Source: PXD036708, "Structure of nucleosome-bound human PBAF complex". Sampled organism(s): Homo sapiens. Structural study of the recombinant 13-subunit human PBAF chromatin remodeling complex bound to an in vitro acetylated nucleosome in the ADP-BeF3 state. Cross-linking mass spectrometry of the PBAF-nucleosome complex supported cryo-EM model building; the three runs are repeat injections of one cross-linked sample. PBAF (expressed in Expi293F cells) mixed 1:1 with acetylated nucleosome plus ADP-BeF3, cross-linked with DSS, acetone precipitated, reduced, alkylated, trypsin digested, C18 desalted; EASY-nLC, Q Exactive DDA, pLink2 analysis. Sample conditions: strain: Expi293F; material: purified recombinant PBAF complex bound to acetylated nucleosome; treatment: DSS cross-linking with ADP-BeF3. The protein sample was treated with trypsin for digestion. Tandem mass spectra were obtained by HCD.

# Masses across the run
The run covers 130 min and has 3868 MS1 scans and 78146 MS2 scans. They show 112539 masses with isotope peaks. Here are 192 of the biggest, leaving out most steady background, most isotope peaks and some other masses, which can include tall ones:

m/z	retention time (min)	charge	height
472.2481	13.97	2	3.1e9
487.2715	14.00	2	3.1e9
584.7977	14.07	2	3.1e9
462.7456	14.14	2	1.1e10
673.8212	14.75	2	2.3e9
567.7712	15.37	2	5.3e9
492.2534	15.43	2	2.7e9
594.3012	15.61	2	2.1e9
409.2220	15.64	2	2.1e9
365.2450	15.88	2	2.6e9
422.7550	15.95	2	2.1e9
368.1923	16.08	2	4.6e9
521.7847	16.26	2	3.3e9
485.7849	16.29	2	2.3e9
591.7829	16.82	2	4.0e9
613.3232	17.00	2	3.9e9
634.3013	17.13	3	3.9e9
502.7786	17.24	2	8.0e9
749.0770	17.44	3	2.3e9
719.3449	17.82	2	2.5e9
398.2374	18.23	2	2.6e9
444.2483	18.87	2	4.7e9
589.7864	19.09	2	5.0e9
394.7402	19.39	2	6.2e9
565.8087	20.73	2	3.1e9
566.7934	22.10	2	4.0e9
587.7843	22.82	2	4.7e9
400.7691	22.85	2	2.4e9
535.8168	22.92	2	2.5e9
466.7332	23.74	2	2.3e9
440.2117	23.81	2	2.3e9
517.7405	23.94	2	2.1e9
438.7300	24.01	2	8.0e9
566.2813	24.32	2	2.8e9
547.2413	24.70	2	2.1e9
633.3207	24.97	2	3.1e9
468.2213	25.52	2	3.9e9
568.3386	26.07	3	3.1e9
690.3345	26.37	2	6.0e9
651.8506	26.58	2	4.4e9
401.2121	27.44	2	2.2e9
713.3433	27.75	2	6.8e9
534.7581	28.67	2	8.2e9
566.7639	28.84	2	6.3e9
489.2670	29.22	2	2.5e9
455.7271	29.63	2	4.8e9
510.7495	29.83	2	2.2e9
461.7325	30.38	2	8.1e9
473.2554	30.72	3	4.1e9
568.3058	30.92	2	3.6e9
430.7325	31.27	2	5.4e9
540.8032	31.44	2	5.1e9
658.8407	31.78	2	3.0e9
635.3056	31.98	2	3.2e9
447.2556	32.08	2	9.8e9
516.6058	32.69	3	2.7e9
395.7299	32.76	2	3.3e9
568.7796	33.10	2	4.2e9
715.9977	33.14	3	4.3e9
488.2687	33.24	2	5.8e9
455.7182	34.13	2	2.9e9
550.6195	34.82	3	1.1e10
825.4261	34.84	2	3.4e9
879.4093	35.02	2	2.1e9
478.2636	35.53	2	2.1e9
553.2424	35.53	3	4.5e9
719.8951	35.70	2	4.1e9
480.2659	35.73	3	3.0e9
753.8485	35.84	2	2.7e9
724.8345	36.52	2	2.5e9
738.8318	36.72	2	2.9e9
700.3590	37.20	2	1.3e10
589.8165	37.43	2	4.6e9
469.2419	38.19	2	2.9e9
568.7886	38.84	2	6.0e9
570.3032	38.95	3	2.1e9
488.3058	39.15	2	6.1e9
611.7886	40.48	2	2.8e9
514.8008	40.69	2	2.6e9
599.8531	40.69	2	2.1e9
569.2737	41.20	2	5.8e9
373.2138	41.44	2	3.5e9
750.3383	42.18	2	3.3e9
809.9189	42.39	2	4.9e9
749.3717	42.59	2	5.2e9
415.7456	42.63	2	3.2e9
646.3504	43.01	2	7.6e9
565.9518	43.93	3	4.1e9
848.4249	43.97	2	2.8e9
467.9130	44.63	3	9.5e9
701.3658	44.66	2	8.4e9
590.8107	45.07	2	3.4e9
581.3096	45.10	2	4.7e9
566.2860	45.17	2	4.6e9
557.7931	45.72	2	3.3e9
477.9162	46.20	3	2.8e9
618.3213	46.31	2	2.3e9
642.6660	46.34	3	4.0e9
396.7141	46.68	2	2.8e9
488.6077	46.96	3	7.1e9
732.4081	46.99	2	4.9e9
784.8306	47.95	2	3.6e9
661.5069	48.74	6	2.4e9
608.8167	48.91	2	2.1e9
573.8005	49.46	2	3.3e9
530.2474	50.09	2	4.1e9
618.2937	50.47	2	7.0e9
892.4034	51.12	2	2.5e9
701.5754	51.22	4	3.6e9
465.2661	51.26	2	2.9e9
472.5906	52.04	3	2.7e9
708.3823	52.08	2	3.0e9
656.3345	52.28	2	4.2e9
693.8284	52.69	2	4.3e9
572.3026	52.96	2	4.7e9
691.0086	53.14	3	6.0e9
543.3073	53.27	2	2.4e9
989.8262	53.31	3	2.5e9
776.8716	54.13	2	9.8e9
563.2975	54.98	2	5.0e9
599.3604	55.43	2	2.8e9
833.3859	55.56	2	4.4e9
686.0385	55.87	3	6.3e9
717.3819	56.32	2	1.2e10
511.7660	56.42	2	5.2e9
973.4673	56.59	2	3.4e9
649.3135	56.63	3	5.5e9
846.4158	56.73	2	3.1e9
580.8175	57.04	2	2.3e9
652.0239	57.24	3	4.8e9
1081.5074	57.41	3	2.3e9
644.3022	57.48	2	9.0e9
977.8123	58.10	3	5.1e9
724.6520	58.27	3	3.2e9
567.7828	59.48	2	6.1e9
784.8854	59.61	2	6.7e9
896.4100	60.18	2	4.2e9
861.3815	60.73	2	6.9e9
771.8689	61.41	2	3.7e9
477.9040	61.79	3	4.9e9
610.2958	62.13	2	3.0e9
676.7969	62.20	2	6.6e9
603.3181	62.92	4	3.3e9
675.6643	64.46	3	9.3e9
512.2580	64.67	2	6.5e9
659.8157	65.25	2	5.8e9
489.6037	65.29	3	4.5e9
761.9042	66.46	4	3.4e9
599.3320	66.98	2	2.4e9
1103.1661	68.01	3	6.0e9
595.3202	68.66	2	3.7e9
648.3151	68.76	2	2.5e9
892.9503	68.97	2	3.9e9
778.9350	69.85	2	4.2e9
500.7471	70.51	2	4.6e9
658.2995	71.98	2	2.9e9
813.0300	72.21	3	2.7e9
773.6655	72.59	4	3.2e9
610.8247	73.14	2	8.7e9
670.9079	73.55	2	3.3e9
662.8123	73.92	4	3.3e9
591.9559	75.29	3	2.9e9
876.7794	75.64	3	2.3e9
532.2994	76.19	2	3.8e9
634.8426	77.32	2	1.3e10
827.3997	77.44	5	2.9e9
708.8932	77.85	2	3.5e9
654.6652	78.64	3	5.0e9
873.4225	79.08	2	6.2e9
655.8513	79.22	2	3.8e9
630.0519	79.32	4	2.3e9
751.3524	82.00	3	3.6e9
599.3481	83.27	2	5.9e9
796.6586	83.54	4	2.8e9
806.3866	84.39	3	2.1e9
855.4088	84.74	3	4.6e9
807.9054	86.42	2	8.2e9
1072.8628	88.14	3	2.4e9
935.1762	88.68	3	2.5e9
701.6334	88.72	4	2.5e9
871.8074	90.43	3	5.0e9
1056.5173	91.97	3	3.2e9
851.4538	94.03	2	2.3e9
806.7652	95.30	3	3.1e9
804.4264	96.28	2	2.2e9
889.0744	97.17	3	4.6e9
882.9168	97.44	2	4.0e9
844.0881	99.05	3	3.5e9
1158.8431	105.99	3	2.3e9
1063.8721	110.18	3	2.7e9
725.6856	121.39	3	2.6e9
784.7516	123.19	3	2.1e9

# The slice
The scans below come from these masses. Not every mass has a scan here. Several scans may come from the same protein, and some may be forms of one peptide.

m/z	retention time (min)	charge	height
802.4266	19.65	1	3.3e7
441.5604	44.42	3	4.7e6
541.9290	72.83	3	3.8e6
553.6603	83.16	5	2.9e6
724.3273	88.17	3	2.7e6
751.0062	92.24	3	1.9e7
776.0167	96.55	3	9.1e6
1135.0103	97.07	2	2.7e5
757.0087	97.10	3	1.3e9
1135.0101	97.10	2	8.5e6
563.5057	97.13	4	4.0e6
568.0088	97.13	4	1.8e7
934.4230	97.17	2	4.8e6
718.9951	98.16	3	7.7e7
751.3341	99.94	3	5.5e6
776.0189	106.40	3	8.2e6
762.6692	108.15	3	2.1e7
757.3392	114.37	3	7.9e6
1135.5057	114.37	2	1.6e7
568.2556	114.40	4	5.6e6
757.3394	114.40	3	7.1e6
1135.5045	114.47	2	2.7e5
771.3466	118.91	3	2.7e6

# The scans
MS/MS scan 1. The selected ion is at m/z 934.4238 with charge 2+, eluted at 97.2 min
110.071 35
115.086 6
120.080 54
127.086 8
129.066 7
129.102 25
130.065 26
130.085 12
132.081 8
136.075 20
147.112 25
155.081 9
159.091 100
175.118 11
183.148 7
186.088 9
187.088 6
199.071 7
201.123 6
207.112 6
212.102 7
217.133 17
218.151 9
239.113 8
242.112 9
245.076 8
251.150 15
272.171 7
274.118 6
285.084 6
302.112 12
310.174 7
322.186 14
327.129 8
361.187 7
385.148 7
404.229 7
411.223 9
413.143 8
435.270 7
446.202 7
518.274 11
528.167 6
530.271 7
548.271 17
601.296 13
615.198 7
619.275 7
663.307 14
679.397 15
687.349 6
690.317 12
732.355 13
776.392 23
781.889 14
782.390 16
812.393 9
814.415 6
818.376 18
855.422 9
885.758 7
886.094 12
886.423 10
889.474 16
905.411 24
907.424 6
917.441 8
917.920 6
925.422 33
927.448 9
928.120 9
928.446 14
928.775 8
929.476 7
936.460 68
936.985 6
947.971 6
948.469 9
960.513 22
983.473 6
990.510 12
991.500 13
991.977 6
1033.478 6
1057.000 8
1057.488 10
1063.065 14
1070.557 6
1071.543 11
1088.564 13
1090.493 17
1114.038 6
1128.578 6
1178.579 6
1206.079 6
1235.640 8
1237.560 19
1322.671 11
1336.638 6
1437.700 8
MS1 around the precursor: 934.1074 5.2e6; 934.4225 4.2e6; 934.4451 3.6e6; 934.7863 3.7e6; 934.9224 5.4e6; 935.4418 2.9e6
Peak annotations:
ion	m/z
immonium W	159.091
immonium F	120.080
immonium H	110.071
precursor-H2O²⁺	925.422
y1-H2O	129.102
y1	147.112
y6	776.392
y8	960.513
immonium Y	136.075
y7	889.474
y5	663.307
y9	1088.564
y1-NH3	130.085
y11	1322.671
y9-NH3	1071.543
y13²⁺	812.393
y3	411.223
b3-H2O	413.143
y10	1235.640
b2	245.076
y12	1437.700
y2	310.174
y4-H2O	530.271
b5-H2O	615.198
y9-H2O	1070.557
b4-H2O	528.167
First choice: EDWDSFQAILDHTYK, probability 99%

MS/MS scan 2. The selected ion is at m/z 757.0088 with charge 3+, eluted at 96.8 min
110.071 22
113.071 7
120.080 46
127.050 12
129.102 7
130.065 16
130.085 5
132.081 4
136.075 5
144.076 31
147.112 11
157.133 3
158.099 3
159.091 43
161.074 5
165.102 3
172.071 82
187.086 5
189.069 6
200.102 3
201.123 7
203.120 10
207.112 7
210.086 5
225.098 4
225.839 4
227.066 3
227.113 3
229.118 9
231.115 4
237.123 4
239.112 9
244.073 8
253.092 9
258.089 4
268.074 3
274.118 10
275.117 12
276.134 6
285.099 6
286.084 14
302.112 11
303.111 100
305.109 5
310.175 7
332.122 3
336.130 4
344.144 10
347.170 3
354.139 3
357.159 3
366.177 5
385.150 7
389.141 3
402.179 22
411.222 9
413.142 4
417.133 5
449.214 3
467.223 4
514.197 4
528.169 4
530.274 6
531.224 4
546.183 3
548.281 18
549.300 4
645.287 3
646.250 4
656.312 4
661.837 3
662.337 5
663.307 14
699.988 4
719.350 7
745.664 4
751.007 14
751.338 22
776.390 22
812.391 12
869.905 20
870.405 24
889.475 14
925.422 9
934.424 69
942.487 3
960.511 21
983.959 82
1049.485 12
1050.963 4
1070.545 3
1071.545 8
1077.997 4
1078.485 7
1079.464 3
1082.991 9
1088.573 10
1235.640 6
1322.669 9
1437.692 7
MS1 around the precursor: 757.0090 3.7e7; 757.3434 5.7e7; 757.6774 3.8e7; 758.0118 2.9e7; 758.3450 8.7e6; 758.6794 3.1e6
Relative to scan 1, the neutral mass is about 401.17 Da heavier. Shared peaks include scan 1's y6, y7, y8, y9, y10, y11, y12 and y13²⁺. Moved by the same mass: scan 1's b2 to 646.250 (b6 here).
Peak annotations:
ion	m/z
b3	303.111
y16²⁺	983.959
b2	172.071
y15²⁺	934.424
immonium F	120.080
immonium W	159.091
a2	144.076
y14²⁺ isotope	870.405
y6	776.390
b4	402.179
precursor-NH3³⁺	751.338
immonium H	110.071
y8	960.511
y14²⁺	869.905
y4	548.281
y7	889.475
b3-NH3	286.084
y5	663.307
precursor-H2O³⁺	751.007
y17²⁺	1049.485
y13²⁺	812.391
a3	275.117
int(DW)	302.112
y1	147.112
int(DW-CO)	274.118
int(VED)	344.144
y9	1088.573
int(MV-CO)	203.120
int(VE)	229.118
y3	411.222
int(HT)	239.112
y15-H2O²⁺	925.422
int(DH)	253.092
y11	1322.669
y9-NH3	1071.545
b4-NH3	385.150
y12²⁺	719.350
y1-H2O	129.102
int(VE-CO)	201.123
y12	1437.692
y2	310.175
y4-H2O	530.274
int(GM)	189.069
y10	1235.640
b3-H2O	285.099
int(FQ)	276.134
int(LDH)	366.177
y1-NH3	130.085
immonium Y	136.075
int(GM-CO)	161.074
y11²⁺ isotope	662.337
y18²⁺	1077.997
int(MV)	231.115
b5-NH3	514.197
int(LDHT)	467.223
b6	646.250
y16³⁺	656.312
y17³⁺	699.988
int(DHT-H2O)	336.130
int(DH-CO)	225.098
b5	531.224
int(EDWD)	546.183
y11²⁺	661.837
int(DHT)	354.139
int(QA)	200.102
int(FQA)	347.170
int(WDS)	389.141
First choice: NGMVEDWDSFQAILDHTYK, probability 99%

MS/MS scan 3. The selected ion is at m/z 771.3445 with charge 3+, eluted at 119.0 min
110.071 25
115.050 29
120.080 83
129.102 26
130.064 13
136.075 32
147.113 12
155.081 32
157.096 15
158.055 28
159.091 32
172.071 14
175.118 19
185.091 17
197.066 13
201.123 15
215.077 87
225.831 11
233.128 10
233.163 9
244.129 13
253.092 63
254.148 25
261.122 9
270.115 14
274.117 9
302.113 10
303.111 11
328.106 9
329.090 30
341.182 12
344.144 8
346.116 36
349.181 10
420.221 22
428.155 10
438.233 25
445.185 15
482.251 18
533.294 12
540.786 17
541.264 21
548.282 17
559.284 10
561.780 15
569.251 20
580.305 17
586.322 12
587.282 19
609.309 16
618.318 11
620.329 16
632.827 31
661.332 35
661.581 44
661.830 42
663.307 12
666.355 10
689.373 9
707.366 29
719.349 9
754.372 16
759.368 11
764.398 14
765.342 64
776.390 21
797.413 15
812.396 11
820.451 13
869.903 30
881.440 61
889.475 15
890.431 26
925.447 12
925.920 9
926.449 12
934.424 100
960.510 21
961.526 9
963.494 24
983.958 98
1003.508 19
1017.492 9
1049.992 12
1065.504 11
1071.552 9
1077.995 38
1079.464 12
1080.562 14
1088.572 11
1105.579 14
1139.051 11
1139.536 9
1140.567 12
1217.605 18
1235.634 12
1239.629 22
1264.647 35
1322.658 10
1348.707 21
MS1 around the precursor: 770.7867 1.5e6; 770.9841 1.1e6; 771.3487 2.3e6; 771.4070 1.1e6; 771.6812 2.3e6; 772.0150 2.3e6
Against scan 2, this peptide measures about 43.01 Da heavier. The peaks in common include scan 2's y11, y11²⁺, y12²⁺, y13²⁺, y14²⁺, y15²⁺, y16²⁺ and y18²⁺. Shifted by that mass: scan 2's b2 to 215.077, b3 to 346.116, b4 to 445.185.
Peak annotations:
ion	m/z
y15²⁺	934.424
y16²⁺	983.958
b2	215.077
immonium F	120.080
precursor-H2O³⁺	765.342
int(DH)	253.092
y11²⁺	661.830
y18²⁺	1077.995
b3	346.116
immonium Y	136.075
immonium W	159.091
y14²⁺	869.903
b3-NH3	329.090
b1	158.055
y1-H2O	129.102
immonium H	110.071
y8	960.510
y6	776.390
y4	548.282
y10-H2O²⁺	609.309
y7	889.475
b4	445.185
b2-H2O	197.066
y10	1235.634
y1	147.113
y5	663.307
y9	1088.572
y10²⁺	618.318
y6-NH3	759.368
y13²⁺	812.396
b4-NH3	428.155
int(DW)	302.113
y11	1322.658
y15-NH3²⁺	925.920
int(DW-CO)	274.117
b3-H2O	328.106
y12²⁺	719.349
y9-NH3	1071.552
int(VED)	344.144
First choice: (carb)-NGMVEDWDSFQAILDHTYK, probability 75%

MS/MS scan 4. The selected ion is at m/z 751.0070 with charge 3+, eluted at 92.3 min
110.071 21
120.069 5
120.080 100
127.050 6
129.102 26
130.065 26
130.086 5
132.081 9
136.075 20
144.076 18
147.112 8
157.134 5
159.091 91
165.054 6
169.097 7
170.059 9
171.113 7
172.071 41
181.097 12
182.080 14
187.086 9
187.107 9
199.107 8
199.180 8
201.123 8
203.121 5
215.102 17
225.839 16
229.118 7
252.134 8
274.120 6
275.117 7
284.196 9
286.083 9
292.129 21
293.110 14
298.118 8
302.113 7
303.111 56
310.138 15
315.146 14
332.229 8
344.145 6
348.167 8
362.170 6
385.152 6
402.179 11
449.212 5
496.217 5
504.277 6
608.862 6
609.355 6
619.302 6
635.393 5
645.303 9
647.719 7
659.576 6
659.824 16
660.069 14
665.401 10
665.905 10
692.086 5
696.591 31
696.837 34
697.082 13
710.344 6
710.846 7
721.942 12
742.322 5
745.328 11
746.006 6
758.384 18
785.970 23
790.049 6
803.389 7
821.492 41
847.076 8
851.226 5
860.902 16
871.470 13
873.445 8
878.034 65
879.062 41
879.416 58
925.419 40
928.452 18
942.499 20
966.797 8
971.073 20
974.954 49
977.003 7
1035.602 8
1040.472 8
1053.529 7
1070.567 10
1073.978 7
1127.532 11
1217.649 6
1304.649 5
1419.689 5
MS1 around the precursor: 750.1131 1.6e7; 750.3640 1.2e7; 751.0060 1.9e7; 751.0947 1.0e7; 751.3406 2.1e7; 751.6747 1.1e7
Peak annotations:
ion	m/z
immonium F	120.080
immonium W	159.091
b3	303.111
y16²⁺	974.954
b2	172.071
y15²⁺	925.419
y1-H2O	129.102
immonium H	110.071
y8	942.499
immonium Y	136.075
y6	758.384
a2	144.076
y14²⁺	860.902
y7	871.470
b4	402.179
precursor-NH3³⁺	745.328
y9	1070.567
y5	645.303
b3-NH3	286.083
y17²⁺	1040.472
int(VE-CO)	201.123
int(LD(-h2o)H)	348.167
y1	147.112
int(VE)	229.118
y9-NH3	1053.529
a3	275.117
int(DW)	302.113
y12²⁺ isotope	710.846
y13²⁺	803.389
int(DW-CO)	274.120
b4-NH3	385.152
y12²⁺	710.344
int(VED)	344.145
y10	1217.649
y11	1304.649
int(LD(-h2o)HT)	449.212
y12	1419.689
y1-NH3	130.086
First choice: NGMVEDWDSFQAILD(-h2o)HTYK, probability 45%; NGMVEDWDSFQAILDHT(-h2o)YK, probability 40%
The doubt is over which residue is modified.

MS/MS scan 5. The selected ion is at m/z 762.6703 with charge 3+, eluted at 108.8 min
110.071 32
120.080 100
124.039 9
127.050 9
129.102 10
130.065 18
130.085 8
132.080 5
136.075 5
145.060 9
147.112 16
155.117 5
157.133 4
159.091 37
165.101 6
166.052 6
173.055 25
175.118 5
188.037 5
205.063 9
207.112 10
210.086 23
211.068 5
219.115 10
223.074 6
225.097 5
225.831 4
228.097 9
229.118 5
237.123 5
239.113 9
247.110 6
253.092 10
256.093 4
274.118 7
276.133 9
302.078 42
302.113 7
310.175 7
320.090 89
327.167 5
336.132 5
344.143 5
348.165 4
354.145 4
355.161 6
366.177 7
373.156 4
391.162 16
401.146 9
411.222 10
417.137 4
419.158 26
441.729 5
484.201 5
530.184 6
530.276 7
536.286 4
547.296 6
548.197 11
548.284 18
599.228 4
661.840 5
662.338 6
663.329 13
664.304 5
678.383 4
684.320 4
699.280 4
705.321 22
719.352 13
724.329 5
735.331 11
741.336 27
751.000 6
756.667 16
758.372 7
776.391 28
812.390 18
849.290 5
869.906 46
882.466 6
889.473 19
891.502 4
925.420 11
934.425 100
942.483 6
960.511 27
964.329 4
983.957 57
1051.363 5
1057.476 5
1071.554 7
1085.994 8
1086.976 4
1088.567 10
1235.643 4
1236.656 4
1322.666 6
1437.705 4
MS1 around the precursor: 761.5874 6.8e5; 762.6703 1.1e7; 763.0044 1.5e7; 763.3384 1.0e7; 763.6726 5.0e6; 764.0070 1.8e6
Relative to scan 2, the neutral mass is about 16.98 Da heavier. The peaks in common include that scan's y11, y11²⁺, y12, y12²⁺, y13²⁺, y14²⁺, y15²⁺ and y16²⁺. Shifted by that mass: scan 2's b3 to 320.090, b4 to 419.158, b5 to 548.197.
Peak annotations:
ion	m/z
y15²⁺	934.425
immonium F	120.080
b3	320.090
y16²⁺	983.957
y14²⁺	869.906
b3-H2O	302.078
immonium W	159.091
immonium H	110.071
y6	776.391
precursor-CH4SO³⁺	741.336
y8	960.511
b4	419.158
b2	173.055
y17³⁺	705.321
y7	889.473
y13²⁺	812.390
y4	548.284
a4	391.162
precursor-H2O³⁺	756.667
y1	147.112
y12²⁺	719.352
b5	548.197
y15-H2O²⁺	925.420
y9	1088.567
int(DH)	253.092
int(M(ox)V-CO)	219.115
y1-H2O	129.102
y3	411.222
int(GM(ox))	205.063
int(HT)	239.113
int(FQ)	276.133
a2	145.060
b4-H2O	401.146
y1-NH3	130.085
y18²⁺	1085.994
int(DW-CO)	274.118
y2	310.175
int(DW)	302.113
int(LDH)	366.177
int(M(ox)V)	247.110
y11²⁺ isotope	662.338
y11	1322.666
b4-CH4SO	355.161
b5-H2O	530.184
y18³⁺	724.329
y11²⁺	661.840
int(VE)	229.118
b5-CH4SO	484.201
immonium Y	136.075
int(VED)	344.143
int(DH-CO)	225.097
b9	1051.363
y17²⁺	1057.476
int(DWD)	417.137
y12	1437.705
y10 isotope	1236.656
b3-CH4SO	256.093
y10	1235.643
b8	964.329
b6-CH4SO	599.228
First choice: N(deam)GM(ox)VEDWDSFQAILDHTYK, probability 99%

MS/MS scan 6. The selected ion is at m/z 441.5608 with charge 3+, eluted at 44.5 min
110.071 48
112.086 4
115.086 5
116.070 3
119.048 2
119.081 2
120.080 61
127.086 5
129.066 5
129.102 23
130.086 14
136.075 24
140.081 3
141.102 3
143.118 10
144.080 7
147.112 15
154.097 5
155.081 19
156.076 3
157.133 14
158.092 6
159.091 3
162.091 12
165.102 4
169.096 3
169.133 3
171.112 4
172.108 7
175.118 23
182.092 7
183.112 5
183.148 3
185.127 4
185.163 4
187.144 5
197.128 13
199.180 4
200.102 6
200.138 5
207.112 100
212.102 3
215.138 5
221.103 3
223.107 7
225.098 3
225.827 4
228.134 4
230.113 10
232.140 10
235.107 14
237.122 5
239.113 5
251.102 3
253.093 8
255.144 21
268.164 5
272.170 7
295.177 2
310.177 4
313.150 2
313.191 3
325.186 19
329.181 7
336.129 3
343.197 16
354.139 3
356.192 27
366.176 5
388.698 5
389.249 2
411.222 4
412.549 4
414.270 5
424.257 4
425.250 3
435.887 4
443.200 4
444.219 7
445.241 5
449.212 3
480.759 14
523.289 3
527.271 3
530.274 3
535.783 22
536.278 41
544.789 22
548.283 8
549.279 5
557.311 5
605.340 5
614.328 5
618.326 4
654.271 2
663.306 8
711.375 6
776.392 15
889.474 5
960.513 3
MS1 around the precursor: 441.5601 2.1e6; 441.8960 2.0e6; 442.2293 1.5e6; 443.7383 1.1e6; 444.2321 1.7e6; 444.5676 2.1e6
Against scan 1, the neutral mass is about 545.17 Da lighter. The peaks in common include that scan's y1, y2, y3, y5, y6, y7 and y8.
Peak annotations:
ion	m/z
a2	207.112
immonium F	120.080
immonium H	110.071
y9-NH3²⁺	536.278
immonium Y	136.075
y1-H2O	129.102
y9-H2O²⁺	535.783
y9²⁺	544.789
y1	147.112
y6	776.392
y1-NH3	130.086
y8²⁺	480.759
int(AI-CO)	157.133
b2	235.107
y5	663.306
y4	548.283
int(DH)	253.093
int(QA-CO)	172.108
int(QA)	200.102
y7	889.474
y7²⁺	445.241
int(HT)	239.113
int(LDH)	366.176
y6²⁺	388.698
y3	411.222
y2	310.177
int(AI)	185.127
y10³⁺	412.549
precursor-NH3³⁺	435.887
y10²⁺	618.326
int(DHT)	354.139
y4-H2O	530.274
int(DHT-H2O)	336.129
y8	960.513
int(HT-H2O)	221.103
int(DH-CO)	225.098
First choice: SFQAILDHTYK, probability 99%

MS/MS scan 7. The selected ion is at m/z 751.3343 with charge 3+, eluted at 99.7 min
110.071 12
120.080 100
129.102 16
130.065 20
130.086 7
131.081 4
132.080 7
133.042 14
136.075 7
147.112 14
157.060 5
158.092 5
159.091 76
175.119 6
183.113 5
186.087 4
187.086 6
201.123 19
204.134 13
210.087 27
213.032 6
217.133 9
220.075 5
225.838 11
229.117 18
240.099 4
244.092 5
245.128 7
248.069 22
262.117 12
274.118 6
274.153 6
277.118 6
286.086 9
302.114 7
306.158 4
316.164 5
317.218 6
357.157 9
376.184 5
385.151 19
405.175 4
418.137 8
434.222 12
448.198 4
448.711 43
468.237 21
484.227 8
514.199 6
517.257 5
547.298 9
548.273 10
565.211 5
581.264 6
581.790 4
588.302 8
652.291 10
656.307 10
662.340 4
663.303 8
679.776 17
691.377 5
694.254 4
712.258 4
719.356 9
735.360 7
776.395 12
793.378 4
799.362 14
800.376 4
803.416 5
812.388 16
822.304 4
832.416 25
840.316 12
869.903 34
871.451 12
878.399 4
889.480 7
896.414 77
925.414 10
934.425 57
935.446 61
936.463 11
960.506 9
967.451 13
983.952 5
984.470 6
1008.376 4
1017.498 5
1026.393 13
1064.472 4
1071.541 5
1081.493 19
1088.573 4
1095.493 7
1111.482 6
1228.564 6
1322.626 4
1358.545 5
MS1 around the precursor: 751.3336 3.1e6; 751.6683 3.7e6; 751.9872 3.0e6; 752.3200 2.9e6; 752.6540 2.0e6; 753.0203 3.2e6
Against scan 2, this peptide measures about 17.02 Da lighter. The peaks in common include that scan's y8, y9, y12²⁺, y13²⁺, y14²⁺, y15²⁺, y16²⁺ and y16³⁺. Shifted by that mass: that scan's b3 to 286.086, b4 to 385.151, b5 to 514.199.
Peak annotations:
ion	m/z
immonium F	120.080
immonium W	159.091
y15²⁺	934.425
y14²⁺	869.903
b4	385.151
y13²⁺	812.388
y1-H2O	129.102
y1	147.112
immonium H	110.071
y6	776.395
y7-H2O	871.451
y15-H2O²⁺	925.414
y16³⁺	656.307
y4	548.273
b3	286.086
a4	357.157
y8	960.506
y12²⁺	719.356
y5	663.303
immonium Y	136.075
y7	889.480
y1-NH3	130.086
b5	514.199
y9-NH3	1071.541
y16²⁺	983.952
y9	1088.573
First choice: N(-nh3)GMVEDWDSFQAILDHTYK, probability 70%

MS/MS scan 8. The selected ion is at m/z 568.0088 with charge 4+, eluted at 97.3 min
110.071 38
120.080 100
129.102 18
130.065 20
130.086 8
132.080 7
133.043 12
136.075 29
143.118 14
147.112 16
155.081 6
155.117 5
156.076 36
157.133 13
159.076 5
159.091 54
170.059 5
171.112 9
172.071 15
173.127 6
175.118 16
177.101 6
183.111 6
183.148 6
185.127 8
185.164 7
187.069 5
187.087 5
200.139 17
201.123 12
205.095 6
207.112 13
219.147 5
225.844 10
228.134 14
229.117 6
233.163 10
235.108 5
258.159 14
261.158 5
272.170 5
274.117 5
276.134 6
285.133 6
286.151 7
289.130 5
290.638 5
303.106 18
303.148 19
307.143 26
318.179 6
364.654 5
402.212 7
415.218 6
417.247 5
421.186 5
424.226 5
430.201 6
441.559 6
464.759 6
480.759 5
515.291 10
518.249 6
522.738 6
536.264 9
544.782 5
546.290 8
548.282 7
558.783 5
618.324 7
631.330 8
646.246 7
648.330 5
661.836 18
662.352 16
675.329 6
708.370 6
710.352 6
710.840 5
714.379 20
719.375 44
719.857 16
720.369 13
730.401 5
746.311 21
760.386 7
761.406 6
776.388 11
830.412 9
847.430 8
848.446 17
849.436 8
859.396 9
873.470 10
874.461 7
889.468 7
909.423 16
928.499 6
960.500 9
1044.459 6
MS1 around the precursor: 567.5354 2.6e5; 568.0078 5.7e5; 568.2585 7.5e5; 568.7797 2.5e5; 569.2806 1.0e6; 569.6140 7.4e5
Same neutral mass as scan 2, in a different charge state. Shared peaks include scan 2's b3, b6, y1, y4, y6, y7, y8 and y11²⁺.
Peak annotations:
ion	m/z
immonium F	120.080
immonium W	159.091
immonium H	110.071
immonium Y	136.075
b3	303.106
y1-H2O	129.102
y11²⁺	661.836
y1	147.112
b2	172.071
y6	776.388
y9-NH3²⁺	536.264
y8	960.500
y1-NH3	130.086
y7	889.468
y4	548.282
b6	646.246
y10²⁺	618.324
y12-H2O²⁺	710.352
y11³⁺	441.559
y12-NH3²⁺	710.840
y8²⁺	480.759
y9²⁺	544.782
First choice: NGMVEDWDSFQAILDHTYK, probability 99%

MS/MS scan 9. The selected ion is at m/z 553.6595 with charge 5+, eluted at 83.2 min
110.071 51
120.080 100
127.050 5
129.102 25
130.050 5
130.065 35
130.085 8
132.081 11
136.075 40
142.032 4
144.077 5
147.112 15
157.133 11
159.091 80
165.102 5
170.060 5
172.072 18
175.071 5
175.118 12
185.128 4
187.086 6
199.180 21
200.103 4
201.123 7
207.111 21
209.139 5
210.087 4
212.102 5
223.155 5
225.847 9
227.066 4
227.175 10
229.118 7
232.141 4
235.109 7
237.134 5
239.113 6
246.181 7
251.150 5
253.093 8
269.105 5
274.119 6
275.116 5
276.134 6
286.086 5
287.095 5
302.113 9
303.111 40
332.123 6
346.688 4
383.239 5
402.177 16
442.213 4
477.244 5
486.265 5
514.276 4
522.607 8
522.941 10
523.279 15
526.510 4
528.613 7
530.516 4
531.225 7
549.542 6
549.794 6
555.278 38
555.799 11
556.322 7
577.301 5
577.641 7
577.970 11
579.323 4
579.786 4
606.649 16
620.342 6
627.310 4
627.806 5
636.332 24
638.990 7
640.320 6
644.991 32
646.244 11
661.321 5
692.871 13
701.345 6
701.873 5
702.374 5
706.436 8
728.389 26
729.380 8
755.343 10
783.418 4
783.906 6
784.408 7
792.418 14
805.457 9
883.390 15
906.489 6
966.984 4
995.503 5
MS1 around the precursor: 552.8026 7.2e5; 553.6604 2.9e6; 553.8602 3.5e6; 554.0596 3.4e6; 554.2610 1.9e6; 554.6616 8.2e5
Compared with scan 8, this peptide measures about 495.26 Da heavier. Shared peaks include scan 8's b2, b3, b6 and y1. Moved by the same mass, divided by the ion's charge: that scan's y8²⁺ to 728.389 (y12²⁺ here), y9²⁺ to 792.418 (y13²⁺ here), y11³⁺ to 606.649 (y15³⁺ here).
Peak annotations:
ion	m/z
immonium F	120.080
immonium W	159.091
immonium H	110.071
b3	303.111
immonium Y	136.075
y16³⁺	644.991
y12²⁺	728.389
y1-H2O	129.102
y10²⁺	636.332
int(IL-CO)	199.180
b2	172.072
y15³⁺	606.649
b4	402.177
y1	147.112
y13²⁺	792.418
y11²⁺	692.871
y14³⁺ isotope	577.970
int(AI-CO)	157.133
b6	646.244
int(IL)	227.175
int(DW)	302.113
y1-NH3	130.085
int(DH)	253.093
b5	531.225
y13³⁺	528.613
int(VE)	229.118
int(VE-CO)	201.123
y2	246.181
y14³⁺	577.641
y13-NH3²⁺ isotope	784.408
int(HT)	239.113
y7	906.489
y13-NH3²⁺	783.906
int(DW-CO)	274.119
int(FQ)	276.134
int(MH)	269.105
b3-NH3	286.086
int(HV-CO)	209.139
a2	144.077
int(HV)	237.134
y3	383.239
a3	275.116
y4	514.276
y9²⁺	579.786
int(AI)	185.128
y16²⁺	966.984
int(QA)	200.103
y13-H2O²⁺	783.418
First choice: NGMVEDWDSFQAILDHTYKMHVK, probability 99%

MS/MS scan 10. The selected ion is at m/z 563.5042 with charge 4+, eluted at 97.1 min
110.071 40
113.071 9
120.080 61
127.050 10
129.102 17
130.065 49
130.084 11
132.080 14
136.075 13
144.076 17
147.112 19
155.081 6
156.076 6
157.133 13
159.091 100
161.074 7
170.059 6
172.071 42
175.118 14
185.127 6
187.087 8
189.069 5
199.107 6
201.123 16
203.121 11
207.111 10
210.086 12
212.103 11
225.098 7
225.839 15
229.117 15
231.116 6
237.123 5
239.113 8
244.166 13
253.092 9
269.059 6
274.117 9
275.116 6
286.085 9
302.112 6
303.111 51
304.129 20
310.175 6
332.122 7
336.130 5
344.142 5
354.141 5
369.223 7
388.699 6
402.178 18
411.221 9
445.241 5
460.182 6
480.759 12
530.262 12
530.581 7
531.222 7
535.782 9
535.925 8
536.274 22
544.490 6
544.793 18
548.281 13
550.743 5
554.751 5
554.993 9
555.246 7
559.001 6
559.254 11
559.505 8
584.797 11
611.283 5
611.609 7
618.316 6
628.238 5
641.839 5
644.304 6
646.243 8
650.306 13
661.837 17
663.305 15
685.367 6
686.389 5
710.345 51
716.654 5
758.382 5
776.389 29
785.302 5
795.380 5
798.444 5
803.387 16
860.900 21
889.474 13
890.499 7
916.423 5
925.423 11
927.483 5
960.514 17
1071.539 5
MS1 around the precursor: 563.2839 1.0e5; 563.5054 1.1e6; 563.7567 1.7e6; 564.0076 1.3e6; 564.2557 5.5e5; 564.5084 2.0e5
Compared with scan 2, this peptide measures about 18.02 Da lighter. Shared peaks include that scan's y2, y3, y4, y5, y6, y7, y8 and y11²⁺. Shifted by that mass, divided by the ion's charge: that scan's y12²⁺ to 710.345, y13²⁺ to 803.387, y14²⁺ to 860.900, y15²⁺ to 925.423, y16³⁺ to 650.306.
Peak annotations:
ion	m/z
immonium W	159.091
immonium F	120.080
y12²⁺	710.345
b3	303.111
b2	172.071
immonium H	110.071
y6	776.389
y9-NH3²⁺	536.274
y14²⁺	860.900
y1	147.112
b4	402.178
y9²⁺	544.793
y11²⁺	661.837
a2	144.076
y1-H2O	129.102
y8	960.514
y13²⁺	803.387
int(VE-CO)	201.123
int(VE)	229.117
y5	663.305
immonium Y	136.075
y4	548.281
y16³⁺	650.306
y7	889.474
int(AI-CO)	157.133
y8²⁺	480.759
precursor-NH3⁴⁺	559.254
y1-NH3	130.084
y15²⁺	925.423
int(MV-CO)	203.121
int(DH)	253.092
y3	411.221
y9-H2O²⁺	535.782
int(DW-CO)	274.117
b3-NH3	286.085
y13³⁺	535.925
precursor-NH3⁴⁺ isotope	559.505
b6	646.243
int(HT)	239.113
int(DH-CO)	225.098
b5	531.222
int(D(-h2o)SF)	332.122
int(GM-CO)	161.074
y2	310.175
precursor-H2O⁴⁺	559.001
y10²⁺	618.316
y6²⁺	388.699
int(AI)	185.127
int(MV)	231.116
int(D(-h2o)SFQ)	460.182
a3	275.116
int(DW)	302.112
int(DHT)	354.141
y7²⁺	445.241
int(GM)	189.069
y6-H2O	758.382
b6-H2O	628.238
int(VED)	344.142
y15-H2O²⁺	916.423
y9-NH3	1071.539
int(DHT-H2O)	336.130
First choice: NGMVEDWD(-h2o)SFQAILDHTYK, probability 85%

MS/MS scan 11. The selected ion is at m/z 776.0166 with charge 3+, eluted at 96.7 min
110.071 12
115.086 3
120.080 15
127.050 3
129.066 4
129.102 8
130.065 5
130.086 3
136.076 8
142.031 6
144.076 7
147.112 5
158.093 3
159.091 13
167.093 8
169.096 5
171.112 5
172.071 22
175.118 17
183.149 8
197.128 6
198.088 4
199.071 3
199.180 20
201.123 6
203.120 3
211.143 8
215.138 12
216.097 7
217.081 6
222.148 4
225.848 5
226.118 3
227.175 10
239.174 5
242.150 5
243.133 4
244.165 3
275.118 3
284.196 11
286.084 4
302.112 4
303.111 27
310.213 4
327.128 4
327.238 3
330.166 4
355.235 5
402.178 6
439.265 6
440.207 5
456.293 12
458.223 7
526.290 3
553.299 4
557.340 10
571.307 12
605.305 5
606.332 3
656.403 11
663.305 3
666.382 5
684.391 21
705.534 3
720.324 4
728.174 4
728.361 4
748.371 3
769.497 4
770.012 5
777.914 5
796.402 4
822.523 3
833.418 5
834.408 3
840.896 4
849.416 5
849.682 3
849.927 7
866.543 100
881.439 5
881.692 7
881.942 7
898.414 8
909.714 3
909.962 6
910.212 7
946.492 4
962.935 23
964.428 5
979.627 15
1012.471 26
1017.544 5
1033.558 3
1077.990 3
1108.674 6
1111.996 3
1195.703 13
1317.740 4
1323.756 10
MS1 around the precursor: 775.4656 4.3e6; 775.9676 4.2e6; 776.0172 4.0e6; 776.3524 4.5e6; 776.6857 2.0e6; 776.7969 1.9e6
Compared with scan 8, the neutral mass is about 57.02 Da heavier. Shared peaks include scan 8's b2, b3 and y1. Shifted by that mass: that scan's y4 to 605.305, y6 to 833.418, y7 to 946.492, y8 to 1017.544.
Peak annotations:
ion	m/z
b3	303.111
y16²⁺	1012.471
y15²⁺	962.935
b2	172.071
immonium F	120.080
immonium W	159.091
immonium H	110.071
y1-H2O	129.102
immonium Y	136.076
y14²⁺	898.414
a2	144.076
b4	402.178
y6	833.418
precursor-H2O³⁺	770.012
y1	147.112
y8	1017.544
y4	605.305
b3-NH3	286.084
y13²⁺	840.896
y7	946.492
y5	720.324
a3	275.118
y17²⁺	1077.990
y1-NH3	130.086
First choice: NGMVEDWDSFQAILDH(cam)TYK, probability 70%

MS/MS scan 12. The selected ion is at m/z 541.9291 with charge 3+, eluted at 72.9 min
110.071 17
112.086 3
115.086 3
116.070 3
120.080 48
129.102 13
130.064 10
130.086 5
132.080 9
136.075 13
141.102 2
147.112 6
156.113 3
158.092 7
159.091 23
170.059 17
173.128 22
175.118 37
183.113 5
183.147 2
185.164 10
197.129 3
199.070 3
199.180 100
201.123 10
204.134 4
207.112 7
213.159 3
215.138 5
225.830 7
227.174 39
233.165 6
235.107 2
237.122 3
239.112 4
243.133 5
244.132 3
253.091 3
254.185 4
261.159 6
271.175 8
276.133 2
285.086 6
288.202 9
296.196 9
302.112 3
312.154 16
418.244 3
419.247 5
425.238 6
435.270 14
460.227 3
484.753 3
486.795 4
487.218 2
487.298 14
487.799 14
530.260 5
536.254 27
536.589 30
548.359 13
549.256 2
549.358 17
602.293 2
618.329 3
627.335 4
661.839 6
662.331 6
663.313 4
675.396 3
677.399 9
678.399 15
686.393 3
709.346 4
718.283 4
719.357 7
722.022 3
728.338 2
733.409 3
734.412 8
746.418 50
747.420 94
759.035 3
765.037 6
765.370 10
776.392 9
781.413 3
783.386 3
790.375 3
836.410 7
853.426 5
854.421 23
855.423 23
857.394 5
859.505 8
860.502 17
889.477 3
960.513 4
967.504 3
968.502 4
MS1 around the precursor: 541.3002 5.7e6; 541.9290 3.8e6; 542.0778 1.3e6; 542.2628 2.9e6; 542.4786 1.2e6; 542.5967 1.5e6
Compared with scan 1, the neutral mass is about 244.07 Da lighter. Shared peaks include scan 1's y1, y5, y6, y7 and y8.
Peak annotations:
ion	m/z
immonium F	120.080
precursor-NH3³⁺ isotope	536.589
precursor-NH3³⁺	536.254
immonium W	159.091
immonium H	110.071
y1-H2O	129.102
immonium Y	136.075
y6	776.392
y12²⁺	719.357
y1	147.112
y11²⁺	661.839
y1-NH3	130.086
b6-NH3	718.283
y8	960.513
y5	663.313
y7	889.477
y10²⁺	618.329
b2	302.112
First choice: WDSFQAILDHTYK, probability 95%

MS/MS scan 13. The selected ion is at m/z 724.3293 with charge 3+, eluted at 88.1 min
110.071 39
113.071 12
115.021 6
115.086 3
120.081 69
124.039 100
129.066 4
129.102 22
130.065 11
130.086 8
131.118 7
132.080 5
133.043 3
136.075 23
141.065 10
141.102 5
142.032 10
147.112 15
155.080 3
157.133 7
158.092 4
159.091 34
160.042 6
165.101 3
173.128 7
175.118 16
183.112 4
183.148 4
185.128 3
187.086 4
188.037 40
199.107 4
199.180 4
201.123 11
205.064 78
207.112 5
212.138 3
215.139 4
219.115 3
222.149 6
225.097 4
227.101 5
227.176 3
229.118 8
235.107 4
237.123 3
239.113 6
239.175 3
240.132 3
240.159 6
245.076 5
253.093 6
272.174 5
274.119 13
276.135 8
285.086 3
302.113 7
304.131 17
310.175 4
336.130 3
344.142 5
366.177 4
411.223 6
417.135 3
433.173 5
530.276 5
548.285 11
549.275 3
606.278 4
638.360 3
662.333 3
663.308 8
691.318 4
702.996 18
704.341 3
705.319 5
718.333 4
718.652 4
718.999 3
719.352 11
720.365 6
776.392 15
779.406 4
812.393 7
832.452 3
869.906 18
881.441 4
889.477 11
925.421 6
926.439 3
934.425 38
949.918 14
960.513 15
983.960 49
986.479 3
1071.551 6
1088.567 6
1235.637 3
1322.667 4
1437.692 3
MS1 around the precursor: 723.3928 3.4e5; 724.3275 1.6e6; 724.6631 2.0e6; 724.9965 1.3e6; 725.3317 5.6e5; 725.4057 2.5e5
Against scan 2, the neutral mass is about 98.04 Da lighter. The peaks in common include scan 2's y10, y11, y12, y12²⁺, y13²⁺, y14²⁺, y15²⁺ and y16²⁺. Shifted by that mass: scan 2's b4 to 304.131 (b3 here).
Peak annotations:
ion	m/z
b2	205.064
immonium F	120.081
y16²⁺	983.960
immonium H	110.071
y15²⁺	934.425
immonium W	159.091
immonium Y	136.075
y1-H2O	129.102
precursor-CH4SO³⁺	702.996
y14²⁺	869.906
b3	304.131
y8	960.513
y6	776.392
y1	147.112
int(DW-CO)	274.119
int(VE-CO)	201.123
y12²⁺	719.352
y7	889.477
y4	548.285
b2-CH4SO	141.065
y1-NH3	130.086
y5	663.308
int(VE)	229.118
a3	276.135
y13²⁺	812.393
int(DW)	302.113
int(AI-CO)	157.133
int(HT)	239.113
int(DH)	253.093
y9	1088.567
y3	411.223
y15-H2O²⁺	925.421
y9-NH3	1071.551
b4	433.173
int(SF-CO)	207.112
int(ED)	245.076
y17³⁺	705.319
y4-H2O	530.276
int(VED)	344.142
y2	310.175
int(IL-CO)	199.180
y11	1322.667
int(LDH)	366.177
precursor-NH3³⁺	718.652
int(SF)	235.107
int(DH-CO)	225.097
b3-CH4SO	240.132
int(AI)	185.128
int(IL)	227.176
y10	1235.637
y12	1437.692
First choice: GM(ox)VEDWDSFQAILDHTYK, probability 99%

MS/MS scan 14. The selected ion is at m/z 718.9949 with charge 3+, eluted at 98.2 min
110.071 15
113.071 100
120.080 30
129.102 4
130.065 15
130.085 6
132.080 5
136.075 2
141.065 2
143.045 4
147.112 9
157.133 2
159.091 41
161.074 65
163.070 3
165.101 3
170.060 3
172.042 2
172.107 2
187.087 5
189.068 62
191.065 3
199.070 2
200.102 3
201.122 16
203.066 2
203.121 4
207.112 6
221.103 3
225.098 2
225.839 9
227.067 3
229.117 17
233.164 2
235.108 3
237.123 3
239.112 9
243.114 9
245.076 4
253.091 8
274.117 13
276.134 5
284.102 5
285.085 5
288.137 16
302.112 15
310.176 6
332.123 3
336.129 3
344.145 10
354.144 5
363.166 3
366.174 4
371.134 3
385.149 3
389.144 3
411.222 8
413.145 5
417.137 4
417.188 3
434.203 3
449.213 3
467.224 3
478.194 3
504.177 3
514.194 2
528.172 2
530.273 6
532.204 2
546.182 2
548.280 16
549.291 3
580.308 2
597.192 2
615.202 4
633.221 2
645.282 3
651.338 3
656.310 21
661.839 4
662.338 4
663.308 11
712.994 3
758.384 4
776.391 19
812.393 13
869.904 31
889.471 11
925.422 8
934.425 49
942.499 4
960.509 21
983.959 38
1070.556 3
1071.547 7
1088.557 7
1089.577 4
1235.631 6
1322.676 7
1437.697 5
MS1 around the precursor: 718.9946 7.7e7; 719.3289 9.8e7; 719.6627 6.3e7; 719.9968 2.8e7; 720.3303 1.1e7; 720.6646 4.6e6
Compared with scan 13, the neutral mass is about 16.00 Da lighter. Shared peaks include scan 13's y9, y10, y11, y12, y13²⁺, y14²⁺, y15²⁺ and y16²⁺.
Peak annotations:
ion	m/z
a2	161.074
b2	189.068
y15²⁺	934.425
immonium W	159.091
y16²⁺	983.959
y14²⁺	869.904
immonium F	120.080
y8	960.509
y16³⁺	656.310
y6	776.391
int(VE)	229.117
int(VE-CO)	201.122
b3	288.137
y4	548.280
int(DW)	302.112
immonium H	110.071
int(DW-CO)	274.117
y13²⁺	812.393
y5	663.308
y7	889.471
int(VED)	344.145
int(HT)	239.112
y1	147.112
y3	411.222
y15-H2O²⁺	925.422
int(DH)	253.091
y9-NH3	1071.547
y9	1088.557
y11	1322.676
y4-H2O	530.273
y10	1235.631
y1-NH3	130.085
int(SF-CO)	207.112
y2	310.176
y12	1437.697
int(FQ)	276.134
int(DWD)	417.137
y11²⁺ isotope	662.338
y1-H2O	129.102
y8-H2O	942.499
int(LDH)	366.174
y6-H2O	758.384
y11²⁺	661.839
int(ED)	245.076
int(WDS)	389.144
int(HT-H2O)	221.103
y9-H2O	1070.556
int(WDS-H2O)	371.134
int(LDHT)	467.224
precursor-H2O³⁺	712.994
int(ED-H2O)	227.067
int(SF)	235.108
int(DSFQ)	478.194
int(SFQA)	434.203
int(SFQ)	363.166
int(QA)	200.102
b5	532.204
int(DS)	203.066
int(DH-CO)	225.098
int(EDWD)	546.182
b5-H2O	514.194
immonium Y	136.075
int(QA-CO)	172.107
First choice: GMVEDWDSFQAILDHTYK, probability 99%

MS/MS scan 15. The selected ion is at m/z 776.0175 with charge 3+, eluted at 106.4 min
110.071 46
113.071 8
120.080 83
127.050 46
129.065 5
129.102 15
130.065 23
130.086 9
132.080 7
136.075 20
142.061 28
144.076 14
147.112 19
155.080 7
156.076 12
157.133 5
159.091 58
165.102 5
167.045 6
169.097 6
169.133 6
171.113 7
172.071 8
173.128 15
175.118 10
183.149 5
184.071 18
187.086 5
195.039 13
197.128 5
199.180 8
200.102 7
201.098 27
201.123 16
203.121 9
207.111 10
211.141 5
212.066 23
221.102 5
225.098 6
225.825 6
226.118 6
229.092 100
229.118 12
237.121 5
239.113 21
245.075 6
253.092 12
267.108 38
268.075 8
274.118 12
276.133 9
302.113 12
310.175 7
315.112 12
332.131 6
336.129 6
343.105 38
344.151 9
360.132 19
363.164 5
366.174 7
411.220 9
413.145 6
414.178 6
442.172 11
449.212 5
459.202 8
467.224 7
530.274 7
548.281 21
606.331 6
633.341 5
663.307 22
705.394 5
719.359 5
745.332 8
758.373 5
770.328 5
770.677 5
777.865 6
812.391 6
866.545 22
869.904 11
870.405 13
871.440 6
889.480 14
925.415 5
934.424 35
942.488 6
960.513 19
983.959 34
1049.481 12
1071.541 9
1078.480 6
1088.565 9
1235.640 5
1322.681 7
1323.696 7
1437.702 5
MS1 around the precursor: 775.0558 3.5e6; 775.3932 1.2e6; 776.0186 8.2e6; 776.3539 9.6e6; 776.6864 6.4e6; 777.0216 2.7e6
Against scan 8, the neutral mass is about 57.02 Da heavier. Recurring here: that scan's y1, y4, y7 and y8. Shifted by that mass: scan 8's b2 to 229.092, b3 to 360.132.
Peak annotations:
ion	m/z
b2	229.092
immonium F	120.080
immonium W	159.091
immonium H	110.071
b3-NH3	343.105
y15²⁺	934.424
y16²⁺	983.959
a2	201.098
b2-NH3	212.066
y5	663.307
int(HT)	239.113
y4	548.281
immonium Y	136.075
y1	147.112
y8	960.513
b3	360.132
int(VE-CO)	201.123
y1-H2O	129.102
y7	889.480
a1	144.076
y14²⁺ isotope	870.405
int(DW)	302.113
int(DH)	253.092
int(DW-CO)	274.118
y17²⁺	1049.481
int(VE)	229.118
y14²⁺	869.904
b4-NH3	442.172
y9	1088.565
y1-NH3	130.086
int(FQ)	276.133
y3	411.220
y9-NH3	1071.541
b1	172.071
b4	459.202
y2	310.175
y4-H2O	530.274
int(QA)	200.102
y11	1322.681
int(LDH)	366.174
int(LDHT)	467.224
int(ED)	245.075
y13²⁺	812.391
int(DH-CO)	225.098
y12	1437.702
int(HT-H2O)	221.102
y10	1235.640
y6-H2O	758.373
int(SFQ)	363.164
y15-H2O²⁺	925.415
First choice: (cam)-NGMVEDWDSFQAILDHTYK, probability 75%

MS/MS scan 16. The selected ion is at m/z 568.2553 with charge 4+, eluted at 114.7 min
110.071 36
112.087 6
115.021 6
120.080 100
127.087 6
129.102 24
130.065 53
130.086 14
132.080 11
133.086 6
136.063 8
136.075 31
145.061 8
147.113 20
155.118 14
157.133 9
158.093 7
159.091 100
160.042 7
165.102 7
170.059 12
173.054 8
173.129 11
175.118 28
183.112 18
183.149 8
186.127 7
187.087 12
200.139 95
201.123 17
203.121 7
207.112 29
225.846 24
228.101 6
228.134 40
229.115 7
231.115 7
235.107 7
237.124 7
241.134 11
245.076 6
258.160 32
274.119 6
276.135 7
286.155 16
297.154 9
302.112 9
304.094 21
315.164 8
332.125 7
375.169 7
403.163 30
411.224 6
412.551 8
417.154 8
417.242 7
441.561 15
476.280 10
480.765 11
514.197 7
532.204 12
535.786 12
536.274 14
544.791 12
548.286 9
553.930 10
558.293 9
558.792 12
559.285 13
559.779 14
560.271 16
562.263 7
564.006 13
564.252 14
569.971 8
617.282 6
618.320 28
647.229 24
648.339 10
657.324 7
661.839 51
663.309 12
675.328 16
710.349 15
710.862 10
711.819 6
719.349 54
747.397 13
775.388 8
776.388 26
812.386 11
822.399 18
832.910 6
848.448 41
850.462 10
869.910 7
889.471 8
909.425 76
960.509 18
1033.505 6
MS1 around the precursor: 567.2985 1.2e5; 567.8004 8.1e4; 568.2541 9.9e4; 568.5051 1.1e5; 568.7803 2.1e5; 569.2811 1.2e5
Compared with scan 8, this peptide measures about 0.99 Da heavier. Shared peaks include that scan's y6, y7, y8, y8²⁺, y9²⁺, y10²⁺, y11²⁺ and y11³⁺. Shifted by that mass: that scan's b2 to 173.054, b3 to 304.094, b6 to 647.229.
Peak annotations:
ion	m/z
immonium W	159.091
immonium F	120.080
y12²⁺	719.349
y11²⁺	661.839
immonium H	110.071
immonium Y	136.075
b4	403.163
int(SF-CO)	207.112
y10²⁺	618.320
y6	776.388
b6	647.229
y1-H2O	129.102
b3	304.094
y1	147.113
y8	960.509
int(VE-CO)	201.123
y11³⁺	441.561
y12-H2O²⁺	710.349
precursor-NH3⁴⁺ isotope	564.252
y9-NH3²⁺	536.274
y1-NH3	130.086
precursor-NH3⁴⁺	564.006
y5	663.309
y9²⁺	544.791
b5	532.204
y9-H2O²⁺	535.786
y8²⁺	480.765
y13²⁺	812.386
y4	548.286
int(DW)	302.112
a2	145.061
b2	173.054
y10³⁺	412.551
y7	889.471
b5-H2O	514.197
y14²⁺	869.910
int(MV)	231.115
int(VE)	229.115
int(FQ)	276.135
int(SF)	235.107
int(MV-CO)	203.121
a4	375.169
y3	411.224
int(ED)	245.076
int(DW-CO)	274.119
First choice: N(deam)GMVEDWDSFQAILDHTYK, probability 98%

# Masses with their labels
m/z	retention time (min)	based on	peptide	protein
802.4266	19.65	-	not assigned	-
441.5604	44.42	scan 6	SFQAILDHTYK	ACTL6A
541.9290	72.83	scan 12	WDSFQAILDHTYK	ACTL6A
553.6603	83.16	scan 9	NGMVEDWDSFQAILDHTYKMHVK	ACTL6A
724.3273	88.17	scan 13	GM(ox)VEDWDSFQAILDHTYK	ACTL6A
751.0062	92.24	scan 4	NGMVEDWDSFQAILD(-h2o)HTYK (site uncertain)	ACTL6A
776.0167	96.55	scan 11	NGMVEDWDSFQAILDH(cam)TYK (uncertain)	ACTL6A, if the peptide is right
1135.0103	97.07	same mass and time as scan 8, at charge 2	NGMVEDWDSFQAILDHTYK	ACTL6A
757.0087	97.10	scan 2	NGMVEDWDSFQAILDHTYK	ACTL6A
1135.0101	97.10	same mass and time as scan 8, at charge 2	NGMVEDWDSFQAILDHTYK	ACTL6A
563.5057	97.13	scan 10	NGMVEDWD(-h2o)SFQAILDHTYK	ACTL6A
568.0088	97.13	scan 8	NGMVEDWDSFQAILDHTYK	ACTL6A
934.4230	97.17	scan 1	EDWDSFQAILDHTYK	ACTL6A
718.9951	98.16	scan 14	GMVEDWDSFQAILDHTYK	ACTL6A
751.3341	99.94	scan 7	N(-nh3)GMVEDWDSFQAILDHTYK (uncertain)	ACTL6A, if the peptide is right
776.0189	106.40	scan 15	(cam)-NGMVEDWDSFQAILDHTYK (uncertain)	ACTL6A, if the peptide is right
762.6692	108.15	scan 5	N(deam)GM(ox)VEDWDSFQAILDHTYK	ACTL6A
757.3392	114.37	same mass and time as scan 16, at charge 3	N(deam)GMVEDWDSFQAILDHTYK	ACTL6A
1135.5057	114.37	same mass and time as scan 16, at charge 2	N(deam)GMVEDWDSFQAILDHTYK	ACTL6A
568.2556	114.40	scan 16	N(deam)GMVEDWDSFQAILDHTYK	ACTL6A
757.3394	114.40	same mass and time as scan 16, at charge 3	N(deam)GMVEDWDSFQAILDHTYK	ACTL6A
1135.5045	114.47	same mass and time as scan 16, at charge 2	N(deam)GMVEDWDSFQAILDHTYK	ACTL6A
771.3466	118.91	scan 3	(carb)-NGMVEDWDSFQAILDHTYK (uncertain)	ACTL6A, if the peptide is right

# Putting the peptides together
- Scans 1, 2, 4, 5, 6, 8, 9, 10, 12, 13, 14 and 16: 6 peptides of Actin-like protein 6A (ACTL6A, O96019). These scans cover residues 90-112 of its 429 residues. Scans 3, 7, 11 and 15 may belong here too.